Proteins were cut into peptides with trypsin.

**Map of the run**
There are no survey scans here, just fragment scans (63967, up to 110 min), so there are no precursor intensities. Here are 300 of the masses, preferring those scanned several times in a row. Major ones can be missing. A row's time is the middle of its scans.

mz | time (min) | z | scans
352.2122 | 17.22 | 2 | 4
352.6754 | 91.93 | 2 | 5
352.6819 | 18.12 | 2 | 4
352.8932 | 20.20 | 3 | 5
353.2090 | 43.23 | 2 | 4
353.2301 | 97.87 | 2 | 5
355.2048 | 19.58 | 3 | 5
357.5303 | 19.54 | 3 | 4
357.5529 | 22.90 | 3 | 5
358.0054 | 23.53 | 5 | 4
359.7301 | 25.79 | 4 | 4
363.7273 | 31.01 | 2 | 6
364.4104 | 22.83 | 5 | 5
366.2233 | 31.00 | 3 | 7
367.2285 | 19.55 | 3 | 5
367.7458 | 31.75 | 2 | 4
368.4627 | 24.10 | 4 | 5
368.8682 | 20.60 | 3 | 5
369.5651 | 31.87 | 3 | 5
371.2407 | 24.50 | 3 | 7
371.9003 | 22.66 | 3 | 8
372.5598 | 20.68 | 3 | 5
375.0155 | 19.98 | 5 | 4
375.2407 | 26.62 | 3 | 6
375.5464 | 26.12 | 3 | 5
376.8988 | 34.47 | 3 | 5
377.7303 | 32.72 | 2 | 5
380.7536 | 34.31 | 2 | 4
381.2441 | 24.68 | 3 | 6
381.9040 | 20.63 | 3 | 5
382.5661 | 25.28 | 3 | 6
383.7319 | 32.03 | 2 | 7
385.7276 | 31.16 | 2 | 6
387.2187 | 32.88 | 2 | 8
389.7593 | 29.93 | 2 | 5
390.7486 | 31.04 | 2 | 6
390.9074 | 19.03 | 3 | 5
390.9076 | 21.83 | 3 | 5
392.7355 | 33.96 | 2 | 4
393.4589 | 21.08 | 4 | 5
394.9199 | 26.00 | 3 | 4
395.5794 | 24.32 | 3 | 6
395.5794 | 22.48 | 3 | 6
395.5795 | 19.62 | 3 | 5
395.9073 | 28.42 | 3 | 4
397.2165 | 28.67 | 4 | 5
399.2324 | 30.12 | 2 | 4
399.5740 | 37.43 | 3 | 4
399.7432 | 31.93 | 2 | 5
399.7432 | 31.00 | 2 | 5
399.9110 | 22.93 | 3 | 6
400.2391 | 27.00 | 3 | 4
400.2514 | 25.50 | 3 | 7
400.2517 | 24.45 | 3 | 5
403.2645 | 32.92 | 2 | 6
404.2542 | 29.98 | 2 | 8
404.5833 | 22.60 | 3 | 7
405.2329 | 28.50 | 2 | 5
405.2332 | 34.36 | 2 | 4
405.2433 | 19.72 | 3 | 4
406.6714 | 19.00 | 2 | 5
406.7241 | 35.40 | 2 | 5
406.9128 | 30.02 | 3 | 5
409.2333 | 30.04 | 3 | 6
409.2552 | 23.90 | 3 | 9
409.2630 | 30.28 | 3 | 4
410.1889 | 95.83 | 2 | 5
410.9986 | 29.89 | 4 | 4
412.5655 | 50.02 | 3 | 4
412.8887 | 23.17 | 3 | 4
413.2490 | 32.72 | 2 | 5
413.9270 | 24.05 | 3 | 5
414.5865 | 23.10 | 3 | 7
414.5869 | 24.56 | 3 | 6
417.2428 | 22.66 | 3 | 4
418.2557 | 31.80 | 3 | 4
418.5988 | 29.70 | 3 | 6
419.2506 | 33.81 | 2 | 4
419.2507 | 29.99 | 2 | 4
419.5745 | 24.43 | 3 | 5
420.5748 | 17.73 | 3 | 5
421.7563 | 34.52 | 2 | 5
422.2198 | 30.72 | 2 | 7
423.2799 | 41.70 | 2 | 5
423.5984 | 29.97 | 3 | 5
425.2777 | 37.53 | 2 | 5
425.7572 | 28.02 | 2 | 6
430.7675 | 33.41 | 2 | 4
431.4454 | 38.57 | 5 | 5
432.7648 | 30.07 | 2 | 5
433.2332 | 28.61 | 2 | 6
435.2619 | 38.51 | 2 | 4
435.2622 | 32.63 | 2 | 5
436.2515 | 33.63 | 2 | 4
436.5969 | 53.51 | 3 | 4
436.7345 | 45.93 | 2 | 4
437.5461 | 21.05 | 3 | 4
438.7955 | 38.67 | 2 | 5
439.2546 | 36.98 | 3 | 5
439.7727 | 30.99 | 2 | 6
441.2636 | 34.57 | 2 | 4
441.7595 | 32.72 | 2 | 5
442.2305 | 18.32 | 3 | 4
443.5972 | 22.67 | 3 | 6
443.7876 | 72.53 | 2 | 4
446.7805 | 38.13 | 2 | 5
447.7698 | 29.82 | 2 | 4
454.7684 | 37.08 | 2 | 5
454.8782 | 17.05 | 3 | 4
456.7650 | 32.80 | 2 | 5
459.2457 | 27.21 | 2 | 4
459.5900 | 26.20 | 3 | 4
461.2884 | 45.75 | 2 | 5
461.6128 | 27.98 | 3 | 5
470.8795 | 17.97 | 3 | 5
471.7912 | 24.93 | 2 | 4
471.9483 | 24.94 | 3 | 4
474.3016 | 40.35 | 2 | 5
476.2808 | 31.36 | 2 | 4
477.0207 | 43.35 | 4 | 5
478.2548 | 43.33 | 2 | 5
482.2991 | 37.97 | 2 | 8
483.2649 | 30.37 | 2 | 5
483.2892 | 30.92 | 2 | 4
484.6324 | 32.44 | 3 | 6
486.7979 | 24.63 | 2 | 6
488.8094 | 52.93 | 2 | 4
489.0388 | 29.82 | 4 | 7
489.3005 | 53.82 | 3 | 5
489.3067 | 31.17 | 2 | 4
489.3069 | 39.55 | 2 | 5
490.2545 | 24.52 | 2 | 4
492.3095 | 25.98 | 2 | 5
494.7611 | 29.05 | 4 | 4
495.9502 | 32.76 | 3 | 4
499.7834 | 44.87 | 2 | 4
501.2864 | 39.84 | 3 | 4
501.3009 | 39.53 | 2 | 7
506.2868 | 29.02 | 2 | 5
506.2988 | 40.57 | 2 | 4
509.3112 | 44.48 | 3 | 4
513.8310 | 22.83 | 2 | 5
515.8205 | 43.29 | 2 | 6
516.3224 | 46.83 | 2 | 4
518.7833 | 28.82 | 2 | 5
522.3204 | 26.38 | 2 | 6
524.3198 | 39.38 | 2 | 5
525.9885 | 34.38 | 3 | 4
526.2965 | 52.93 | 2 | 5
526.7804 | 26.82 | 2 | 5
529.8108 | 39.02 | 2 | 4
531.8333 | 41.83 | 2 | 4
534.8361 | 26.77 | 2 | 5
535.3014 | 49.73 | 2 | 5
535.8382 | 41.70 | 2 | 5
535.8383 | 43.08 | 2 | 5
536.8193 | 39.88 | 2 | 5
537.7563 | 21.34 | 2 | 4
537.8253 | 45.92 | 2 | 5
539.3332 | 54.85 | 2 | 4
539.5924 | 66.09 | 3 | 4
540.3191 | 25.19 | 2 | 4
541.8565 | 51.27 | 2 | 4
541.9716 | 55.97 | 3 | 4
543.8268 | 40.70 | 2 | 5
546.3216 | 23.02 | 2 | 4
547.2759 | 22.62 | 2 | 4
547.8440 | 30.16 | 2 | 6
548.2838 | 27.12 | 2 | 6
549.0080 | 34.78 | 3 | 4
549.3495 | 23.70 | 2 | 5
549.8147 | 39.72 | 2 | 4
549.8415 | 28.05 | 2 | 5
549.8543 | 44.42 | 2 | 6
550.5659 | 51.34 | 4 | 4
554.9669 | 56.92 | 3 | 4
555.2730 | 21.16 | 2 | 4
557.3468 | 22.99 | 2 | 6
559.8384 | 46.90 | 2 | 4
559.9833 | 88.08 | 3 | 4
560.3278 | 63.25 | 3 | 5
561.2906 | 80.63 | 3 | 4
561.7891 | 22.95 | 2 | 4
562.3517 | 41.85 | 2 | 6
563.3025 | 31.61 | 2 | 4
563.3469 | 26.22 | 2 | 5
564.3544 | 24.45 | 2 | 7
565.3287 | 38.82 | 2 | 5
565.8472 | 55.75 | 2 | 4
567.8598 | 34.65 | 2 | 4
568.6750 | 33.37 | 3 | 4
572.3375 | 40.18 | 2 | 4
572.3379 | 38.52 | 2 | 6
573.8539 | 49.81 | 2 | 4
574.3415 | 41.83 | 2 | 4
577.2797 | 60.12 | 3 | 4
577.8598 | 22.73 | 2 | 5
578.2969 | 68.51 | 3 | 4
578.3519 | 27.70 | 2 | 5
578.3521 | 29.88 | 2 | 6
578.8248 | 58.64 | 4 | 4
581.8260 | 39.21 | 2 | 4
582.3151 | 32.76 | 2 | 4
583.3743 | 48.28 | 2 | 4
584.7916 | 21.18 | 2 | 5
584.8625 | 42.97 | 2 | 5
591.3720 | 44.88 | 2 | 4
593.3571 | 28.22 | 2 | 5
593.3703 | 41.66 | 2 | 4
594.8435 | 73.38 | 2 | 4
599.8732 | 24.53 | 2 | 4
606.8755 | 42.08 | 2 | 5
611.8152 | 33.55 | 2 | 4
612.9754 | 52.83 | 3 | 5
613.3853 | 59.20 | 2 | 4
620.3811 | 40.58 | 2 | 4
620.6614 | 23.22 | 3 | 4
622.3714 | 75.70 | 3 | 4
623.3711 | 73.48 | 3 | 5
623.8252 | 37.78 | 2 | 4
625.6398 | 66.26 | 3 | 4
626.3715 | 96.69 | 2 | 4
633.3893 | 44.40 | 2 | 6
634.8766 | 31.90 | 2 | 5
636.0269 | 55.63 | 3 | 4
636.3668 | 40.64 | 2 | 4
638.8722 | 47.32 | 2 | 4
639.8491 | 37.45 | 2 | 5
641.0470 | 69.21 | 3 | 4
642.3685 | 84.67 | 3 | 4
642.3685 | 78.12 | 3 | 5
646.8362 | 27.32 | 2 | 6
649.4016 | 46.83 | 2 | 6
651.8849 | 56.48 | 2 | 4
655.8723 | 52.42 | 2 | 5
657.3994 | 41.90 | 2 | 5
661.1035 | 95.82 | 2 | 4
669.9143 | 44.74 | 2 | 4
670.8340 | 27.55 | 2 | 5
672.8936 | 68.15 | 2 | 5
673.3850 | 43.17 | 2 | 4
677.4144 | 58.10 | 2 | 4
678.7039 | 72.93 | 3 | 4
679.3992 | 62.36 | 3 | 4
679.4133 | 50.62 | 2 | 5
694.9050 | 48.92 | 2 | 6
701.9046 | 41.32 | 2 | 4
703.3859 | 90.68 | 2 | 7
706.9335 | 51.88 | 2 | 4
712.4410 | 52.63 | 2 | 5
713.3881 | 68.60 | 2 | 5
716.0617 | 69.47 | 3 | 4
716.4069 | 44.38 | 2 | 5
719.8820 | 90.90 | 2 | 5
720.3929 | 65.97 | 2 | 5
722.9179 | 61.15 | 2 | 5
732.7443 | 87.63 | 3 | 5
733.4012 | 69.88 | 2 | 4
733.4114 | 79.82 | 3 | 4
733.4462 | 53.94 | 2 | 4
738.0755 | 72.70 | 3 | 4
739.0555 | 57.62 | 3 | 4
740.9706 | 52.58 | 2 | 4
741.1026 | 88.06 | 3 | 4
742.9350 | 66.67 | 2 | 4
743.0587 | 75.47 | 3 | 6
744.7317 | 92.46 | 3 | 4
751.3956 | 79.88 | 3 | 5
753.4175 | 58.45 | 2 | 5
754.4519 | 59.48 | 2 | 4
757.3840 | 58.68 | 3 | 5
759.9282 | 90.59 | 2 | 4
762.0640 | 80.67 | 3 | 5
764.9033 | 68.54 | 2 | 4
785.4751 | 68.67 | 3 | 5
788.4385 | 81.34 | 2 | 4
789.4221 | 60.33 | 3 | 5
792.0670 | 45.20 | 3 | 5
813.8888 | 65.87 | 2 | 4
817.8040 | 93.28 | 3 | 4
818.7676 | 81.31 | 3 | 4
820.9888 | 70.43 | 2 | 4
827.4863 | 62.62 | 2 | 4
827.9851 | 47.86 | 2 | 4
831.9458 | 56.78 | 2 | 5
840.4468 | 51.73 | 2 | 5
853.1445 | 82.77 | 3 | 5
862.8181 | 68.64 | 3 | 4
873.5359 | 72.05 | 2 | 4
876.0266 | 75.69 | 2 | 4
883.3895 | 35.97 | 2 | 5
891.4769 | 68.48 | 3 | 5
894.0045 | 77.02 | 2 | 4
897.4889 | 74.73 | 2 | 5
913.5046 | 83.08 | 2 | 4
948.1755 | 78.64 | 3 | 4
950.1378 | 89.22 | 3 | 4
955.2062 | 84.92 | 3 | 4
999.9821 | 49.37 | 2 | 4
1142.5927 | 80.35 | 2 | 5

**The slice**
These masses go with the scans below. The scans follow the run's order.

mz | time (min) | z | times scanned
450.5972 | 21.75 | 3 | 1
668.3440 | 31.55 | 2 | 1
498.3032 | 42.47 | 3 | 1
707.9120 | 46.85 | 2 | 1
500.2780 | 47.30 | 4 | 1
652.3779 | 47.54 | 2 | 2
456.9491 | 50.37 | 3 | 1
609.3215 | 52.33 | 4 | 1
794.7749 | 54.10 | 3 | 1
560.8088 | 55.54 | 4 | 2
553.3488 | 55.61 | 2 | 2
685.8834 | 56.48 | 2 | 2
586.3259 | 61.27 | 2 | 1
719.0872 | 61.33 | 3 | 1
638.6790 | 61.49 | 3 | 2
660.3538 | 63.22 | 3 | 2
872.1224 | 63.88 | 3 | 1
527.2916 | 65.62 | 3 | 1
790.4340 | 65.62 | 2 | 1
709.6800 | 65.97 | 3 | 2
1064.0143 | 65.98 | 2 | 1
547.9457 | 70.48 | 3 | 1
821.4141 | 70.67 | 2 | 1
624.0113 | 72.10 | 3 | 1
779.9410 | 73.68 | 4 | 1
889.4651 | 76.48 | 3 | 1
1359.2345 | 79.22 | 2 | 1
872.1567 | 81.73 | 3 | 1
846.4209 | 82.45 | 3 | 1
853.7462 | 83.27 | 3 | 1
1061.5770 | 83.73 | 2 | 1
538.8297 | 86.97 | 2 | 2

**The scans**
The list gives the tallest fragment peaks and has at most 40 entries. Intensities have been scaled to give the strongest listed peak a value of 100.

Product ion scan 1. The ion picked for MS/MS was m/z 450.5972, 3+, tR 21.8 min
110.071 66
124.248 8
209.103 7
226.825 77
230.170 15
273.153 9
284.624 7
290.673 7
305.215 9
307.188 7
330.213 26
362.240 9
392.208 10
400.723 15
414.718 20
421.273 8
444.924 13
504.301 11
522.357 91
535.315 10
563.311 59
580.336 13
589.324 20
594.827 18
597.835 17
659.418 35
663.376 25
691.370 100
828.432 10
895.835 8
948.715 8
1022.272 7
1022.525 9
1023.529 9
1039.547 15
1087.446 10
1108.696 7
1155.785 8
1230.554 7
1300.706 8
Candidates, best first:
1) [TMTpro]-GSNQHAK[TMTpro] [85%]
Assignments: 110.071 H immonium, 209.103 int. HA, 305.215 intact tag, 330.213 y3++, 362.240 b1+, 414.718 b5++, 421.273 a2+, 444.924 precursor-NH3+++, 522.357 y2+, 535.315 a3+, 563.311 b3+, 659.418 y3+, 663.376 a4+, 691.370 b4+, 828.432 b5+

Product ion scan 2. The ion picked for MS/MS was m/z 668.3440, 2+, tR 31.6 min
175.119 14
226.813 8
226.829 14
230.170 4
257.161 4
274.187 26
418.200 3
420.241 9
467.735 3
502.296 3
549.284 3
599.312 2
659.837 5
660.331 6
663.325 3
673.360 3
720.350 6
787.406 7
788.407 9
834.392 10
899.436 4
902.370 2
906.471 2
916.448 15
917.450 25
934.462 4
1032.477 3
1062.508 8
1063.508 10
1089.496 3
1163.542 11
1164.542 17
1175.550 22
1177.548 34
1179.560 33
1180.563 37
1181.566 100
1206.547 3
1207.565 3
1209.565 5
Candidates, best first:
1) [TMTpro]-DENGNVEVR [99%]
Assignments: 175.119 y1+, 257.161 y2-NH3+, 274.187 y2+, 420.241 b1+, 502.296 y4+, 549.284 b2+, 599.312 y5-NH3+, 659.837 precursor-NH3++, 663.325 b3+, 673.360 y6+, 720.350 b4+, 787.406 y7+, 834.392 b5+, 916.448 y8+, 1062.508 b7+

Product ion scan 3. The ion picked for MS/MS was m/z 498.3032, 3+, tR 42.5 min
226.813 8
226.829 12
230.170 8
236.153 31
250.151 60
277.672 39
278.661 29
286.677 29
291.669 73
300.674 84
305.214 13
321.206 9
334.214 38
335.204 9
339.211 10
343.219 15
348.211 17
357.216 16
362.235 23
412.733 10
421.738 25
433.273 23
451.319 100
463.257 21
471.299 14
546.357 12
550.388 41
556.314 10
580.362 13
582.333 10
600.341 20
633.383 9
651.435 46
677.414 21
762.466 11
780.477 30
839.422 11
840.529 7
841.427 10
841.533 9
Candidates, best first:
1) [TMTpro]-GHTLETVK[TMTpro] [99%]
Assignments: 250.151 b2++, 291.669 b3-H2O++, 300.674 b3++, 305.214 intact tag, 348.211 b4-H2O++, 357.216 b4++, 362.235 b1+, 412.733 b5-H2O++, 421.738 b5++, 451.319 y1+, 463.257 b6-H2O++, 471.299 a2+, 550.388 y2+, 582.333 b3-H2O+, 600.341 b3+, 651.435 y3+, 762.466 y4-H2O+, 780.477 y4+

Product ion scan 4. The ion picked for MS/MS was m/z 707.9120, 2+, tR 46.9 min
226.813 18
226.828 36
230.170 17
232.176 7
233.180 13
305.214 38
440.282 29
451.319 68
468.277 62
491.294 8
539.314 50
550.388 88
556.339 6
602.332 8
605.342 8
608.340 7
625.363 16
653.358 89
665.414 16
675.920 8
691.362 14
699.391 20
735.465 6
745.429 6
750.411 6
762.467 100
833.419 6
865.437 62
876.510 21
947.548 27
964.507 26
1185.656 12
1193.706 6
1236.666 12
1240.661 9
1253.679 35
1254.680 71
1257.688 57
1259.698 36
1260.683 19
Candidates, best first:
1) [TMTpro]-YANPN[Deamidated]VK[TMTpro] [99%]
Assignments: 305.214 intact tag, 440.282 a1+, 451.319 y1+, 468.277 b1+, 539.314 b2+, 550.388 y2+, 625.363 a3+, 653.358 b3+, 665.414 y3+, 750.411 b4+, 762.467 y4+, 865.437 b5+, 876.510 y5+, 947.548 y6+, 964.507 b6+

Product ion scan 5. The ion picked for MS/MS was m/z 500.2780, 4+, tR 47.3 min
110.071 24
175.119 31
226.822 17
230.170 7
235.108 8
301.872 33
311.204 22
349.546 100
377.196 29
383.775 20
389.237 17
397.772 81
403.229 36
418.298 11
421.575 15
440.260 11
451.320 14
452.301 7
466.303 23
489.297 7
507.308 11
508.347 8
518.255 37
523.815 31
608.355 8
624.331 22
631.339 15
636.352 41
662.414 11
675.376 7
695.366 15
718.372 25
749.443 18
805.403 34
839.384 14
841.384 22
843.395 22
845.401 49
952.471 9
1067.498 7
Candidates, best first:
1) [TMTpro]-GK[TMTpro]HDFSSIDVER [99%]
Assignments: 110.071 H immonium, 175.119 y1+, 235.108 int. FS, 311.204 b3+++, 349.546 b4+++, 397.772 b2++, 403.229 y3+, 466.303 b3++, 518.255 y4+, 523.815 b4++, 631.339 y5+, 675.376 b7-H2O++, 718.372 y6+, 805.403 y7+, 952.471 y8+, 1067.498 y9+

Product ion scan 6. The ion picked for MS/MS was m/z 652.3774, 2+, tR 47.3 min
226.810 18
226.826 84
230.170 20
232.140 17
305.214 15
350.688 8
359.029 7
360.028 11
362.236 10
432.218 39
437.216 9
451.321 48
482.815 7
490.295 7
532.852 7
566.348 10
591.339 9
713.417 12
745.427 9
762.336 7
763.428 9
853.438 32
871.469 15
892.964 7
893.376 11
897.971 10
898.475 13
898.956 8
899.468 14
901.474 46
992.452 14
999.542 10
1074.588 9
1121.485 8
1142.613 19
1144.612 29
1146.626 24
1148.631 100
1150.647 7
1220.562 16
Candidates, best first:
1) [TMTpro]-GAGTFDK[TMTpro] [99%]
Assignments: 305.214 intact tag, 362.236 b1+, 451.321 y1+, 490.295 b3+, 566.348 y2+, 591.339 b4+, 713.417 y3+, 853.438 b6+
Probably mixed in: [TMTpro]-K[TMTpro]VEVMNTDAEGR [z=3] - 232.140 y2+, 432.218 y4+, 762.336 y7+, 893.376 y8+, 992.452 y9+, 1121.485 y10+, 1220.562 y11+

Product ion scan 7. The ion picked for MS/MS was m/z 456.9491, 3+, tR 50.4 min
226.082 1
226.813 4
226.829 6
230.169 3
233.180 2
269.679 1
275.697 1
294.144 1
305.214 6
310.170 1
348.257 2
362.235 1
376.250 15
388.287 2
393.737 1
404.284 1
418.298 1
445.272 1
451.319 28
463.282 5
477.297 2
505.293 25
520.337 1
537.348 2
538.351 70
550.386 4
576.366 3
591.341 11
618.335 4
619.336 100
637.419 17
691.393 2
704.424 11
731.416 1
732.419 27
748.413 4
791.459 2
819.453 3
Candidates, best first:
1) [TMTpro]-AENIVSK[TMTpro] [98%]
Assignments: 269.679 y2++, 305.214 intact tag, 348.257 a1+, 376.250 b1+, 451.319 y1+, 477.297 a2+, 505.293 b2+, 520.337 y2-H2O+, 538.351 y2+, 591.341 a3+, 619.336 b3+, 637.419 y3+, 704.424 a4+, 732.419 b4+

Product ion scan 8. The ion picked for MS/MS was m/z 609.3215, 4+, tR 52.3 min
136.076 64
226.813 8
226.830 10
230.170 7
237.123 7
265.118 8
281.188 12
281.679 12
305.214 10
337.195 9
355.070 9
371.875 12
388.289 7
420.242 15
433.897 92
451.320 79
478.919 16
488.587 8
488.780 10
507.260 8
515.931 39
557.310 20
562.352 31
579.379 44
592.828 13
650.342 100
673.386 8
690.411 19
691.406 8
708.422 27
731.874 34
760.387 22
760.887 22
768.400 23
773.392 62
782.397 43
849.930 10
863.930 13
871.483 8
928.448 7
Candidates, best first:
1) [TMTpro]-DVFRPGHADYTYEQK[TMTpro] [99%]
Assignments: 136.076 Y immonium, 237.123 int. YT-CO, 265.118 int. YT, 281.679 y2-NH3++, 305.214 intact tag, 371.875 b7+++, 420.242 b1+, 433.897 b9+++, 451.320 y1+, 488.780 b6++, 557.310 b7++, 562.352 y2-NH3+, 579.379 y2+, 592.828 b8++, 650.342 b9++, 690.411 y3-H2O+, 708.422 y3+, 731.874 b10++, 773.392 b11-H2O++, 782.397 b11++, 863.930 b12++, 871.483 y4+, 928.448 b13++

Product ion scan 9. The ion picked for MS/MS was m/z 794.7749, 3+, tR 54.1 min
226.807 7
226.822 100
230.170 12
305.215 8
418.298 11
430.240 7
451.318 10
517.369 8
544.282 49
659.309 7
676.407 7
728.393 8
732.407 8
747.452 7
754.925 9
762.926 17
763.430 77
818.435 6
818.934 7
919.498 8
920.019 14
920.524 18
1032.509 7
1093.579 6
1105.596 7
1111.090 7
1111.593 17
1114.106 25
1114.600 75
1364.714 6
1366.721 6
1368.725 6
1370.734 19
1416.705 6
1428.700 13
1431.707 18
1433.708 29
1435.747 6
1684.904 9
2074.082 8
Candidates, best first:
1) [TMTpro]-IVTEGDK[TMTpro]SSVVN[Deamidated]NPTGR [99%]
Assignments: 305.215 intact tag, 418.298 b1+, 430.240 y4+, 517.369 b2+, 544.282 y5+, 659.309 y6+, 676.407 b7++, 732.407 y11++, 747.452 b4+, 754.925 b9-NH3++, 763.430 b9++, 818.435 y13++, 818.934 y13++ 13C, 919.498 b6+, 920.019 b12++, 920.524 b12++ 13C

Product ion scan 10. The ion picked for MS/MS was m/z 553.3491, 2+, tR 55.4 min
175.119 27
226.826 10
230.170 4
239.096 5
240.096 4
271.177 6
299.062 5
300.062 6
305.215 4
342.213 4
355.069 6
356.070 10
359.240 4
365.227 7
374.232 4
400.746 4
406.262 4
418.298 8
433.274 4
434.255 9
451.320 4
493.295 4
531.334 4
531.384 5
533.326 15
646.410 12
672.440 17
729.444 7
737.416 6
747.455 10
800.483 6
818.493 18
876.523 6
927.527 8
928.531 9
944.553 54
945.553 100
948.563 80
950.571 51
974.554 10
Candidates, best first:
1) [TMTpro]-EVITAIR [99%]
Assignments: 175.119 y1+, 271.177 y2-NH3+, 305.215 intact tag, 342.213 y3-NH3+, 359.240 y3+, 406.262 a1+, 434.255 b1+, 533.326 b2+, 646.410 b3+, 672.440 y6+, 729.444 b4-H2O+, 747.455 b4+, 800.483 b5-H2O+, 818.493 b5+

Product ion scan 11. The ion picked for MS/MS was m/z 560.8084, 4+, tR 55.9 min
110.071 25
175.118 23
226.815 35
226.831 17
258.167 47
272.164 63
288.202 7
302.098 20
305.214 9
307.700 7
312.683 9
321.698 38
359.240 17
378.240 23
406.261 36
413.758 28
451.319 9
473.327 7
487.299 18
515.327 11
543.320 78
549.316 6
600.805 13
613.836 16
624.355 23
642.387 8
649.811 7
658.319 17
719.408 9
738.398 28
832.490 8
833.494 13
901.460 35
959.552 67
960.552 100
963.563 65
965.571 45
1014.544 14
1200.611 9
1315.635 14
Candidates, best first:
1) [TMTpro]-THVLAVN[Deamidated]GEIYNHQALR [99%]
Assignments: 110.071 H immonium, 175.118 y1+, 272.164 b2++, 288.202 y2+, 302.098 int. N[Deamidated]GE, 305.214 intact tag, 312.683 y5++, 321.698 b3++, 359.240 y3+, 378.240 b4++, 406.261 b1+, 413.758 b5++, 487.299 y4+, 515.327 a2+, 543.320 b2+, 549.316 b8++, 600.805 y10++, 613.836 b9++, 624.355 y5+, 642.387 b3+, 649.811 y11-NH3++, 658.319 y11++, 738.398 y6+, 901.460 y7+, 1014.544 y8+, 1200.611 y10+, 1315.635 y11+

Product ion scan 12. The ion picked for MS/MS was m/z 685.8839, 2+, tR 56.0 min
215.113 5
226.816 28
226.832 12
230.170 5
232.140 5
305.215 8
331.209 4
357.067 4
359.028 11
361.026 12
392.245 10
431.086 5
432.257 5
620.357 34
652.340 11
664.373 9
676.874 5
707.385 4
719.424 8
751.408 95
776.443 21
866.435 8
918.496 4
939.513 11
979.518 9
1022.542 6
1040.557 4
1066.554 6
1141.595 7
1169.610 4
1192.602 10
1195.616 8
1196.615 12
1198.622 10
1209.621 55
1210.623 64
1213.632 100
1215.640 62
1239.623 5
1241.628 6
Candidates, best first:
1) [TMTpro]-SIDVGYTVGR [99%]
Assignments: 215.113 y2-NH3+, 232.140 y2+, 305.215 intact tag, 331.209 y3+, 392.245 b1+, 432.257 y4+, 620.357 b3+, 652.340 y6+, 676.874 precursor-H2O++, 719.424 b4+, 751.408 y7+, 776.443 b5+, 866.435 y8+, 939.513 b6+, 979.518 y9+, 1022.542 b7-H2O+, 1040.557 b7+

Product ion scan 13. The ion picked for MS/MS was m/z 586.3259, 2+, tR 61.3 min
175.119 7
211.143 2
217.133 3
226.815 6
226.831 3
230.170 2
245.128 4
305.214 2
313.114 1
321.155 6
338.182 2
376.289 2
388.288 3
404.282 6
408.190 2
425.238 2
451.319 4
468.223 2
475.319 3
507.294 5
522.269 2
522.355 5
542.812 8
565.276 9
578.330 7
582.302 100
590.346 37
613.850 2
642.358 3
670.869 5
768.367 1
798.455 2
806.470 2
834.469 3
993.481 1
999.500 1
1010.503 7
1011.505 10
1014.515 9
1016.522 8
Candidates, best first:
1) [TMTpro]-VADPFYR [98%]
Assignments: 175.119 y1+, 217.133 int. PF-CO, 245.128 int. PF, 305.214 intact tag, 321.155 y2-NH3+, 338.182 y2+, 376.289 a1+, 404.282 b1+, 408.190 int. PFY, 468.223 y3-NH3+, 475.319 b2+, 565.276 y4-NH3+, 582.302 y4+, 590.346 b3+, 768.367 y6+, 806.470 a5+, 834.469 b5+

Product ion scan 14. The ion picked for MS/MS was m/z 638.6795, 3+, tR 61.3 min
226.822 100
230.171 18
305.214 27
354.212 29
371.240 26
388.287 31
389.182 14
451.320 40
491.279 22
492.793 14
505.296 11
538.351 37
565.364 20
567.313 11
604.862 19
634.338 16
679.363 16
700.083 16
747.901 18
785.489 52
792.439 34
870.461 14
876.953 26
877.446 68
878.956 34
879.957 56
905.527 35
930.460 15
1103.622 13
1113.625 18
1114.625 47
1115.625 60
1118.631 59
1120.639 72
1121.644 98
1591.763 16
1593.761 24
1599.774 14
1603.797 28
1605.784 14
Candidates, best first:
1) [TMTpro]-DFAYEYVK[TMTpro]DR [90%]
Assignments: 305.214 intact tag, 492.793 y5++, 567.313 b2+, 747.901 y9++, 870.461 b9++, 930.460 b5+, 1113.625 y6+
Probably mixed in: [TMTpro]-ADTSLIPVR [z=2] - 371.240 y3+, 491.279 b2+, 679.363 b4+, 785.489 y7+, 792.439 b5+, 905.527 b6+

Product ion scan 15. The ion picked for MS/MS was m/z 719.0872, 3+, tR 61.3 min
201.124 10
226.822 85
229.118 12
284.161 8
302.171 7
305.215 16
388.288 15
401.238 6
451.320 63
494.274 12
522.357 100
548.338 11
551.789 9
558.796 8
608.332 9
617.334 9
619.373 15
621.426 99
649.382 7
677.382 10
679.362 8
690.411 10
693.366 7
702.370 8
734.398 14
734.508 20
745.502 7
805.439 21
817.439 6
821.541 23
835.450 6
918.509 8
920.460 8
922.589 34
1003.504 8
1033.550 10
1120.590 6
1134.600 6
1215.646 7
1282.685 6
Candidates, best first:
1) LDAGEK[TMTpro]DTVTSIVAK[TMTpro] [99%]
Assignments: 201.124 a2+, 229.118 b2+, 284.161 int. TVT-H2O, 302.171 int. TVT, 305.215 intact tag, 401.238 int. VTSI, 451.320 y1+, 522.357 y2+, 548.338 int. K[TMTpro]D, 558.796 b8-H2O++, 608.332 b9-H2O++, 617.334 b9++, 619.373 y9++, 621.426 y3+, 649.382 int. K[TMTpro]DT, 677.382 int. EK[TMTpro]D, 690.411 int. AGEK[TMTpro], 702.370 b11-H2O++, 734.398 int. GEK[TMTpro]D, 734.508 y4+, 821.541 y5+, 922.589 y6+, 1033.550 b7+, 1134.600 b8+, 1215.646 b9-H2O+

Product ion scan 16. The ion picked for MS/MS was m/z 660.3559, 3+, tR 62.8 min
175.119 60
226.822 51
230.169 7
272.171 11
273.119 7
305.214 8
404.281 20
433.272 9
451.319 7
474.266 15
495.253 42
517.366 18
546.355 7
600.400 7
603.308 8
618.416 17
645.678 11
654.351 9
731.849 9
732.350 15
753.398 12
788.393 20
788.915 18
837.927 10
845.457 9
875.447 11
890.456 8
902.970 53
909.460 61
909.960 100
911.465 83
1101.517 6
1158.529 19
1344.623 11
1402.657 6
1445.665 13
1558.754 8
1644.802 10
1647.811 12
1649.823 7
Candidates, best first:
1) [TMTpro]-VITWGETREEAIDR [99%]
Assignments: 175.119 y1+, 273.119 y2-NH3+, 305.214 intact tag, 404.281 b1+, 474.266 y4+, 495.253 y8++, 517.366 b2+, 600.400 b3-H2O+, 603.308 y5+, 618.416 b3+, 654.351 precursor-H2O+++, 731.849 y12++, 732.350 y6+, 753.398 b10++, 788.393 y13++, 788.915 b11++, 845.457 b12++, 902.970 b13++, 1101.517 y9-NH3+, 1158.529 y10-NH3+, 1344.623 y11-NH3+, 1445.665 y12-NH3+, 1558.754 y13-NH3+

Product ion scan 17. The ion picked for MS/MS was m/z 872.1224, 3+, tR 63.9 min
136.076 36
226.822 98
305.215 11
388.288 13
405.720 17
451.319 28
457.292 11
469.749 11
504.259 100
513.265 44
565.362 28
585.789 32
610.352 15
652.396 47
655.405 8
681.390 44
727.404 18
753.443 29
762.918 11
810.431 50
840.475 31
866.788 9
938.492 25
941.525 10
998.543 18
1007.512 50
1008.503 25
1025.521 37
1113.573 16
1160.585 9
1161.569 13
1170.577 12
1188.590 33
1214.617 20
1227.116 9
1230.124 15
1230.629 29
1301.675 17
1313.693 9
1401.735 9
Candidates, best first:
1) [TMTpro]-TFGAEQSYIVTN[Deamidated]GTSTSNK[TMTpro] [99%]
Assignments: 136.076 Y immonium, 305.215 intact tag, 451.319 y1+, 565.362 y2+, 610.352 b3+, 652.396 y3+, 681.390 b4+, 753.443 y4+, 810.431 b5+, 840.475 y5+, 938.492 b6+, 941.525 y6+, 998.543 y7+, 1007.512 b7-H2O+, 1008.503 b7-NH3+, 1025.521 b7+, 1113.573 y8+, 1160.585 a8+, 1170.577 b8-H2O+, 1188.590 b8+, 1214.617 y9+, 1301.675 b9+, 1313.693 y10+

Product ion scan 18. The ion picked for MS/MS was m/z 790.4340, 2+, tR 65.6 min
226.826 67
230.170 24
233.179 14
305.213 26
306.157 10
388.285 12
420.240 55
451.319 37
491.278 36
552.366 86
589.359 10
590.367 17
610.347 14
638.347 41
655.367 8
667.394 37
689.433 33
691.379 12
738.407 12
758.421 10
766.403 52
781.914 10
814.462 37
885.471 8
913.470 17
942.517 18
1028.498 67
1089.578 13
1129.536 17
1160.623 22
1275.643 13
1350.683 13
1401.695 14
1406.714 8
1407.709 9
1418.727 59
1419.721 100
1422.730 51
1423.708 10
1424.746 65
Candidates, best first:
1) [TMTpro]-DAFQFDTK[TMTpro] [99%]
Assignments: 305.213 intact tag, 420.240 b1+, 451.319 y1+, 491.278 b2+, 552.366 y2+, 610.347 a3+, 638.347 b3+, 667.394 y3+, 738.407 a4+, 766.403 b4+, 781.914 precursor-NH3++, 814.462 y4+, 885.471 a5+, 913.470 b5+, 942.517 y5+, 1028.498 b6+, 1089.578 y6+, 1129.536 b7+, 1160.623 y7+

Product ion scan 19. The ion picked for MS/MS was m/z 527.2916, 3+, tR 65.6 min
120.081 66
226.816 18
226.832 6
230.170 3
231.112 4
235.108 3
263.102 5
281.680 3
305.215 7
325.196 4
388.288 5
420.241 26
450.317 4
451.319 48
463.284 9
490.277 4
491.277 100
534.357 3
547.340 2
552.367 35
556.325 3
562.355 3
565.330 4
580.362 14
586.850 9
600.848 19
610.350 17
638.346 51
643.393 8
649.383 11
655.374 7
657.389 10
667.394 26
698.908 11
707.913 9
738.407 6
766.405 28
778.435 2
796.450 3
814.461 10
The same neutral mass as scan 18, at another charge and at about the same time. The peaks in common include that scan's b1+, b2+, b3+, b4+, y1+, y2+, y3+ and y4+.
Candidates, best first:
1) [TMTpro]-DAFQFDTK[TMTpro] [99%]
Assignments: 120.081 F immonium, 235.108 int. FD-CO, 263.102 int. FD, 305.215 intact tag, 325.196 y3-H2O++, 420.241 b1+, 451.319 y1+, 463.284 a2+, 491.277 b2+, 534.357 y2-H2O+, 552.367 y2+, 610.350 a3+, 638.346 b3+, 649.383 y3-H2O+, 667.394 y3+, 738.407 a4+, 766.405 b4+, 796.450 y4-H2O+, 814.461 y4+

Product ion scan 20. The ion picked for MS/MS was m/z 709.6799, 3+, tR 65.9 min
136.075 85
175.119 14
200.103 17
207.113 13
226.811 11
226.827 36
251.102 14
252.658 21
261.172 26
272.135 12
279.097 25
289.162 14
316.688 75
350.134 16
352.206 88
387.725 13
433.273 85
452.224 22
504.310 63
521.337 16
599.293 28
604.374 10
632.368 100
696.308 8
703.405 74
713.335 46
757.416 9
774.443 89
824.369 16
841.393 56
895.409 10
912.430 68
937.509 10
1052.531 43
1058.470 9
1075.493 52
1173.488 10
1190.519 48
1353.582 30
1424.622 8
Candidates, best first:
1) [TMTpro]-QAQAAYDYAQNFYNR [99%]
Assignments: 136.075 Y immonium, 175.119 y1+, 200.103 int. AQ, 251.102 int. YD-CO, 272.135 y2-NH3+, 279.097 int. YD, 289.162 y2+, 350.134 int. AYD, 433.273 b1+, 452.224 y3+, 504.310 b2+, 599.293 y4+, 604.374 a3+, 632.368 b3+, 696.308 y5-NH3+, 703.405 b4+, 713.335 y5+, 757.416 b5-NH3+, 774.443 b5+, 824.369 y6-NH3+, 841.393 y6+, 895.409 y7-NH3+, 912.430 y7+, 937.509 b6+, 1052.531 b7+, 1058.470 y8-NH3+, 1075.493 y8+, 1173.488 y9-NH3+, 1190.519 y9+, 1353.582 y10+, 1424.622 y11+

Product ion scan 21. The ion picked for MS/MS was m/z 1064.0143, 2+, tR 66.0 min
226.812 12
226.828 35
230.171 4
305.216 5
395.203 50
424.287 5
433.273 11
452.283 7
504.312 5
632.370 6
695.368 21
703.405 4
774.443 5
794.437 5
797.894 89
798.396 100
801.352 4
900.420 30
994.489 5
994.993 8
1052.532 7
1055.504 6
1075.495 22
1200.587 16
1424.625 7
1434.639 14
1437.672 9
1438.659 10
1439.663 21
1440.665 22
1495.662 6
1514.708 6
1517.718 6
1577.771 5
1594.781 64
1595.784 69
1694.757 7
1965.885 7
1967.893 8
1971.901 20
The same neutral mass as scan 20, at another charge and at about the same time. The peaks in common include that scan's b1+, b2+, b3+, b4+, b5+, b7+, y8+ and y11+.
Candidates, best first:
1) [TMTpro]-QAQAAYDYAQNFYNR [90%]
Assignments: 305.216 intact tag, 433.273 b1+, 504.312 b2+, 632.370 b3+, 703.405 b4+, 774.443 b5+, 1052.532 b7+, 1055.504 precursor-NH3++, 1075.495 y8+, 1424.625 y11+, 1495.662 y12+, 1694.757 y14+

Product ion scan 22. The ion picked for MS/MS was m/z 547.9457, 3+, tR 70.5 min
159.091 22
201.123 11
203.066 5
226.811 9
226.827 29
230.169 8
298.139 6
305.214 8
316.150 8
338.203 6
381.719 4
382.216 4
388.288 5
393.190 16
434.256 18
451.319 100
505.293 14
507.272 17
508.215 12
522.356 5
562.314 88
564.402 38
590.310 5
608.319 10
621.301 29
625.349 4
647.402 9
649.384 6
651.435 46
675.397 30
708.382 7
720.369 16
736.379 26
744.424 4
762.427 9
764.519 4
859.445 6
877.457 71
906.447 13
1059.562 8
Candidates, best first:
1) [TMTpro]-SDTQWVIDSMR [99%]
Assignments: 159.091 W immonium, 298.139 int. IDS-H2O, 305.214 intact tag, 316.150 int. IDS, 393.190 y3+, 507.272 b2+, 508.215 y4+, 590.310 b3-H2O+, 608.319 b3+, 621.301 y5+, 708.382 a4+, 720.369 y6+, 736.379 b4+, 906.447 y7+
Probably mixed in: [TMTpro]-EAGLSDLSLK[TMTpro] [z=3] - 451.319 y1+, 505.293 b2+, 562.314 b3+, 564.402 y2+, 651.435 y3+, 675.397 b4+, 762.427 b5+, 764.519 y4+, 877.457 b6+

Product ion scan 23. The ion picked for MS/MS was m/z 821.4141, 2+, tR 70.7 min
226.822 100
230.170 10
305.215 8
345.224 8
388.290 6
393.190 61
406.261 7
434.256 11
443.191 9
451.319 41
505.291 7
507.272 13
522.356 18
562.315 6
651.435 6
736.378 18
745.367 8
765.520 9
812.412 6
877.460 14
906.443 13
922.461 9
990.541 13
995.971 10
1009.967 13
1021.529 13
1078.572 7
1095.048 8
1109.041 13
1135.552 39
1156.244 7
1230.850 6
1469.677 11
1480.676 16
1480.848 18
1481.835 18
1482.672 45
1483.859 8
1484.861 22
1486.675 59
Same neutral mass as scan 22, at another charge and at about the same time. Recurring here: that scan's b2+, b4+, y3+ and y7+.
Candidates, best first:
1) [TMTpro]-SDTQWVIDSMR [99%]
Assignments: 305.215 intact tag, 393.190 y3+, 507.272 b2+, 736.378 b4+, 812.412 precursor-H2O++, 906.443 y7+, 922.461 b5+, 1021.529 b6+, 1135.552 y9+
Probably mixed in: [TMTpro]-EAGLSDLSLK[TMTpro] [z=2] - 451.319 y1+, 505.291 b2+, 562.315 b3+, 651.435 y3+, 877.460 b6+, 990.541 b7+

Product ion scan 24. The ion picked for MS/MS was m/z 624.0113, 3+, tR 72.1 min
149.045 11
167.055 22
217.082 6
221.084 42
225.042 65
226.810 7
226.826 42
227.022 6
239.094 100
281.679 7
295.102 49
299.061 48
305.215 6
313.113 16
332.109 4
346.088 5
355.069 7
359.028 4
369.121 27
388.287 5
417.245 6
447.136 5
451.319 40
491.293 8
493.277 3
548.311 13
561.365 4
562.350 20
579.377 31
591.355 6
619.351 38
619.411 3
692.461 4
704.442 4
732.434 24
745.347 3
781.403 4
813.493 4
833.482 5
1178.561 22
Candidates, best first:
1) [TMTpro]-WGALTDDDIQK[TMTpro] [99%]
Assignments: 281.679 y2-NH3++, 305.215 intact tag, 332.109 int. TDD, 346.088 int. DDD, 447.136 int. TDDD, 451.319 y1+, 491.293 b1+, 548.311 b2+, 561.365 y2-H2O+, 562.350 y2-NH3+, 579.377 y2+, 591.355 a3+, 619.351 b3+, 692.461 y3+, 704.442 a4+, 732.434 b4+, 833.482 b5+, 1178.561 b8+

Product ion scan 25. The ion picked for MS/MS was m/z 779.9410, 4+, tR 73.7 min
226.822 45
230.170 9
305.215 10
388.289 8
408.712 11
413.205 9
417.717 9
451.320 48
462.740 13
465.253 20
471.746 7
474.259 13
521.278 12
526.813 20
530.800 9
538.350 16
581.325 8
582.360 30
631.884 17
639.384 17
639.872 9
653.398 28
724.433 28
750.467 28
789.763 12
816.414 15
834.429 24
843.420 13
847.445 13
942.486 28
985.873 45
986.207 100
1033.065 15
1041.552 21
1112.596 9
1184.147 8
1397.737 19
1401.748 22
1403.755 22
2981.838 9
Candidates, best first:
1) [TMTpro]-GEEK[TMTpro]PIWIYDRLEEPTTK[TMTpro] [90%]
Assignments: 305.215 intact tag, 451.320 y1+, 526.813 b4++, 631.884 b6++, 750.467 y4+, 789.763 b14+++, 1033.065 y14++, 1184.147 b14++

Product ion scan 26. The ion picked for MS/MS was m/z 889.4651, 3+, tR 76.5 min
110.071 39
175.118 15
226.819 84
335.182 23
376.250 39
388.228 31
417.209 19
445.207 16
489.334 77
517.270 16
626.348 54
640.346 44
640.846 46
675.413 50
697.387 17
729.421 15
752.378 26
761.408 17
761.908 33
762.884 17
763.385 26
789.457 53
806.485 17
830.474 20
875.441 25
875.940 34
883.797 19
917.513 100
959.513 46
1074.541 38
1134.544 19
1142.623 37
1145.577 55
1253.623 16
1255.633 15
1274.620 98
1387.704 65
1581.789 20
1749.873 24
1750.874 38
Candidates, best first:
1) [TMTpro]-ALWNQPAGHLEADETLVEAAAR [99%]
Assignments: 110.071 H immonium, 175.118 y1+, 376.250 b1+, 388.228 y4+, 489.334 b2+, 517.270 y5+, 640.346 b9++, 640.846 b9++ 13C, 675.413 b3+, 729.421 y7+, 761.408 b11++, 762.884 y14++, 763.385 y14++ 13C, 789.457 b4+, 830.474 y8+, 875.441 y17++, 875.940 y17++ 13C, 883.797 precursor-NH3+++, 917.513 b5+, 959.513 y9+, 1074.541 y10+, 1142.623 b8+, 1145.577 y11+, 1274.620 y12+, 1387.704 y13+, 1581.789 y15+, 1749.873 y17+, 1750.874 y17+ 13C

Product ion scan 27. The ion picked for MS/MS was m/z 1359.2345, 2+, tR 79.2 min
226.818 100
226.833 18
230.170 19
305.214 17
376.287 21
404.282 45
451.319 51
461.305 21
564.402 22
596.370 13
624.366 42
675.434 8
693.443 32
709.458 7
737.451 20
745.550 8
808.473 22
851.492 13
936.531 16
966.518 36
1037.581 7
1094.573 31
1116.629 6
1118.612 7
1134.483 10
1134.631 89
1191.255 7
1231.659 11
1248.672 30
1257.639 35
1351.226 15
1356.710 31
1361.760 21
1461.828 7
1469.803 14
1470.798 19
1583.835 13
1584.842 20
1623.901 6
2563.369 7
Candidates, best first:
1) [TMTpro]-VGYINDQYVLNPTQDELK[TMTpro] [99%]
Assignments: 305.214 intact tag, 376.287 a1+, 404.282 b1+, 451.319 y1+, 461.305 b2+, 564.402 y2+, 596.370 a3+, 624.366 b3+, 675.434 y3-H2O+, 693.443 y3+, 709.458 a4+, 737.451 b4+, 808.473 y4+, 851.492 b5+, 936.531 y5+, 966.518 b6+, 1037.581 y6+, 1094.573 b7+, 1116.629 y7-H2O+, 1134.631 y7+, 1248.672 y8+, 1257.639 b8+, 1356.710 b9+, 1361.760 y9+, 1469.803 b10+, 1470.798 b10+ 13C, 1583.835 b11+, 1584.842 b11+ 13C, 1623.901 y11+

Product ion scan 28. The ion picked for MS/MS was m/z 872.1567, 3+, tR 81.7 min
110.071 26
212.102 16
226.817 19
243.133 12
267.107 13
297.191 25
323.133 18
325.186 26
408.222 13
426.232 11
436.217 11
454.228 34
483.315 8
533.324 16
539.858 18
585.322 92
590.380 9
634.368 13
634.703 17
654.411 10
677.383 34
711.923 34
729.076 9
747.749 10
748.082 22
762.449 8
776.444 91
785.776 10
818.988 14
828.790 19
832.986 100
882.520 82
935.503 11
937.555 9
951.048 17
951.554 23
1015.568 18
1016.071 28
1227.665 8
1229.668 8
Candidates, best first:
1) [TMTpro]-IDK[TMTpro]ITQDELVHEPGGLEL [99%]
Assignments: 110.071 H immonium, 212.102 int. PGG, 243.133 y2-H2O+, 267.107 int. HE, 325.186 int. PGGL, 454.228 int. PGGLE, 483.315 b3++, 533.324 b2+, 539.858 b4++, 585.322 y6+, 590.380 b5++, 654.411 b6++, 711.923 b7++, 776.444 b8++, 832.986 b9++, 882.520 b10++, 951.048 b11++, 951.554 b11++ 13C, 1015.568 b12++, 1016.071 b12++ 13C

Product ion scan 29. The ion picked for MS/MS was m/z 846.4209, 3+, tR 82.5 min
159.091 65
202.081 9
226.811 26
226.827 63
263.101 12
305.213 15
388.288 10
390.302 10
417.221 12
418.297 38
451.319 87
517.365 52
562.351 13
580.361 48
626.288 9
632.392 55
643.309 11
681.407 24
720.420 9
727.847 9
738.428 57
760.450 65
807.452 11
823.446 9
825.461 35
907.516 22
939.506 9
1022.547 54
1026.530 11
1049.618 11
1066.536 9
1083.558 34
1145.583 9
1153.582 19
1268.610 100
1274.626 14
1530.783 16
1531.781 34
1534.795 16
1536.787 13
Candidates, best first:
1) [TMTpro]-LVDQFDMDWGSNSGTEK[TMTpro] [99%]
Assignments: 159.091 W immonium, 202.081 int. SN, 263.101 int. FD, 305.213 intact tag, 390.302 a1+, 418.297 b1+, 451.319 y1+, 517.365 b2+, 562.351 y2-H2O+, 580.361 y2+, 632.392 b3+, 681.407 y3+, 720.420 y4-H2O+, 738.428 y4+, 760.450 b4+, 807.452 y5-H2O+, 825.461 y5+, 907.516 b5+, 939.506 y6+, 1022.547 b6+, 1026.530 y7+, 1066.536 y8-NH3+, 1083.558 y8+, 1153.582 b7+, 1268.610 b8+
Probably mixed in: [TMTpro]-IEFELLPEGANR [z=2] - 417.221 y4+, 643.309 y6+, 823.446 b4+, 1049.618 b6+, 1145.583 y10+, 1274.626 y11+

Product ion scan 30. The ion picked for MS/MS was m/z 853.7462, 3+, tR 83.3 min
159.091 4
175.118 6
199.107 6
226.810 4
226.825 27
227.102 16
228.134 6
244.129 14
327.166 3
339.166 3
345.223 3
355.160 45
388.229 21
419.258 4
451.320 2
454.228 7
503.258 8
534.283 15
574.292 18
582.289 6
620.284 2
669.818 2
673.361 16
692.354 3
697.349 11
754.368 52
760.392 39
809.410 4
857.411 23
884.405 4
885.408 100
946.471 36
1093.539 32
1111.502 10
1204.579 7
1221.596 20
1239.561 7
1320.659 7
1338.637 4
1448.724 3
Candidates, best first:
1) [TMTpro]-NDYGMPEQVQFWSVADNVR [99%]
Assignments: 159.091 W immonium, 175.118 y1+, 199.107 int. PE-CO, 227.102 int. PE, 228.134 int. QV, 355.160 int. PEQ, 388.229 y3+, 419.258 b1+, 454.228 int. PEQV, 503.258 y4+, 534.283 b2+, 574.292 y5+, 582.289 int. PEQVQ, 673.361 y6+, 697.349 b3+, 754.368 b4+, 760.392 y7+, 857.411 a5+, 885.408 b5+, 946.471 y8+, 1093.539 y9+, 1111.502 b7+, 1204.579 y10-NH3+, 1221.596 y10+, 1239.561 b8+, 1320.659 y11+, 1338.637 b9+, 1448.724 y12+

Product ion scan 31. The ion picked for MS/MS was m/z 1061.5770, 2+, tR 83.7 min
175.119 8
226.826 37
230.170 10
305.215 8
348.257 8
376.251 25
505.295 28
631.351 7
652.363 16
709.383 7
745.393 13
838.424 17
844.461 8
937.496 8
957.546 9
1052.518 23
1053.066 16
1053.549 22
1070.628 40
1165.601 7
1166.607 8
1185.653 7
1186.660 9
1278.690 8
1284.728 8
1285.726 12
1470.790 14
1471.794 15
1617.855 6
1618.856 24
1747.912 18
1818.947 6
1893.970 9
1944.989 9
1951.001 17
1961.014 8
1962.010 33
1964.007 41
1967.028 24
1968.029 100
Candidates, best first:
1) [TMTpro]-AEFGEVDILVNNAGITR [99%]
Assignments: 175.119 y1+, 305.215 intact tag, 348.257 a1+, 376.251 b1+, 505.295 b2+, 631.351 y6+, 652.363 b3+, 709.383 b4+, 745.393 y7+, 838.424 b5+, 844.461 y8+, 937.496 b6+, 957.546 y9+, 1052.518 b7+, 1053.066 precursor-NH3++, 1070.628 y10+, 1165.601 b8+, 1166.607 b8+ 13C, 1185.653 y11+, 1186.660 y11+ 13C, 1278.690 b9+, 1284.728 y12+, 1470.790 y14+, 1471.794 y14+ 13C, 1617.855 y15+

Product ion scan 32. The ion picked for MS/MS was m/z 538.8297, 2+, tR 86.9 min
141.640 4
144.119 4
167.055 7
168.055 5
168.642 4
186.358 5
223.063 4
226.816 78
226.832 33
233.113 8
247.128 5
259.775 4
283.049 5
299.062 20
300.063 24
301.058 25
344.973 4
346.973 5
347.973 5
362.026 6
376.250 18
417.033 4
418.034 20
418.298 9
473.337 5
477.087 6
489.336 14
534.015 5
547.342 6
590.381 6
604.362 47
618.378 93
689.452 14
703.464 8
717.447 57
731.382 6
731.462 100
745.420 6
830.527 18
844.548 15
Candidates, best first:
1) [TMTpro]-AIELIVD [30%]
2) [TMTpro]-ALELLVD [10%]
Assignments for the first candidate: 233.113 y2+, 376.250 b1+, 489.336 b2+, 590.381 a3+, 618.378 b3+, 703.464 a4+, 731.462 b4+, 844.548 b5+

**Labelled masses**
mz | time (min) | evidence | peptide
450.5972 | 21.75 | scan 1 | [TMTpro]-GSNQHAK[TMTpro]
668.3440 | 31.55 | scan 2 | [TMTpro]-DENGNVEVR
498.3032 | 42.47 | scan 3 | [TMTpro]-GHTLETVK[TMTpro]
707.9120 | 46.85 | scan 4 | [TMTpro]-YANPN[Deamidated]VK[TMTpro]
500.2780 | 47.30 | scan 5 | [TMTpro]-GK[TMTpro]HDFSSIDVER
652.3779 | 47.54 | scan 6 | [TMTpro]-GAGTFDK[TMTpro]
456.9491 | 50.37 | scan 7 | [TMTpro]-AENIVSK[TMTpro]
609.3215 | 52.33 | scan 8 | [TMTpro]-DVFRPGHADYTYEQK[TMTpro]
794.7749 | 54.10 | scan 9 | [TMTpro]-IVTEGDK[TMTpro]SSVVN[Deamidated]NPTGR
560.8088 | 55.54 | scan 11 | [TMTpro]-THVLAVN[Deamidated]GEIYNHQALR
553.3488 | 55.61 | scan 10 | [TMTpro]-EVITAIR
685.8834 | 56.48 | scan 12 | [TMTpro]-SIDVGYTVGR
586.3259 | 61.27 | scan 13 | [TMTpro]-VADPFYR
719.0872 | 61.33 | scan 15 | LDAGEK[TMTpro]DTVTSIVAK[TMTpro]
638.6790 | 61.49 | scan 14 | [TMTpro]-DFAYEYVK[TMTpro]DR
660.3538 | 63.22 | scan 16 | [TMTpro]-VITWGETREEAIDR
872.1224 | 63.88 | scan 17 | [TMTpro]-TFGAEQSYIVTN[Deamidated]GTSTSNK[TMTpro]
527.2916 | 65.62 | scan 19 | [TMTpro]-DAFQFDTK[TMTpro]
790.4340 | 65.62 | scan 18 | [TMTpro]-DAFQFDTK[TMTpro]
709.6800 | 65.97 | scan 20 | [TMTpro]-QAQAAYDYAQNFYNR
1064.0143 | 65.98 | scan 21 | [TMTpro]-QAQAAYDYAQNFYNR
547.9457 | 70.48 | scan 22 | [TMTpro]-SDTQWVIDSMR
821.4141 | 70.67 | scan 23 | [TMTpro]-SDTQWVIDSMR
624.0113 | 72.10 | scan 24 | [TMTpro]-WGALTDDDIQK[TMTpro]
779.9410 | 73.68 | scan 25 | [TMTpro]-GEEK[TMTpro]PIWIYDRLEEPTTK[TMTpro]
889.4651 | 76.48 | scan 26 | [TMTpro]-ALWNQPAGHLEADETLVEAAAR
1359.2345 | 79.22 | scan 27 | [TMTpro]-VGYINDQYVLNPTQDELK[TMTpro]
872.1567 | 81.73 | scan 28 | [TMTpro]-IDK[TMTpro]ITQDELVHEPGGLEL
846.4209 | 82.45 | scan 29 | [TMTpro]-LVDQFDMDWGSNSGTEK[TMTpro]
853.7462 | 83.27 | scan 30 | [TMTpro]-NDYGMPEQVQFWSVADNVR
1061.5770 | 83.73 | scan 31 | [TMTpro]-AEFGEVDILVNNAGITR
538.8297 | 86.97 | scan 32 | [TMTpro]-AIELIVD (only a guess)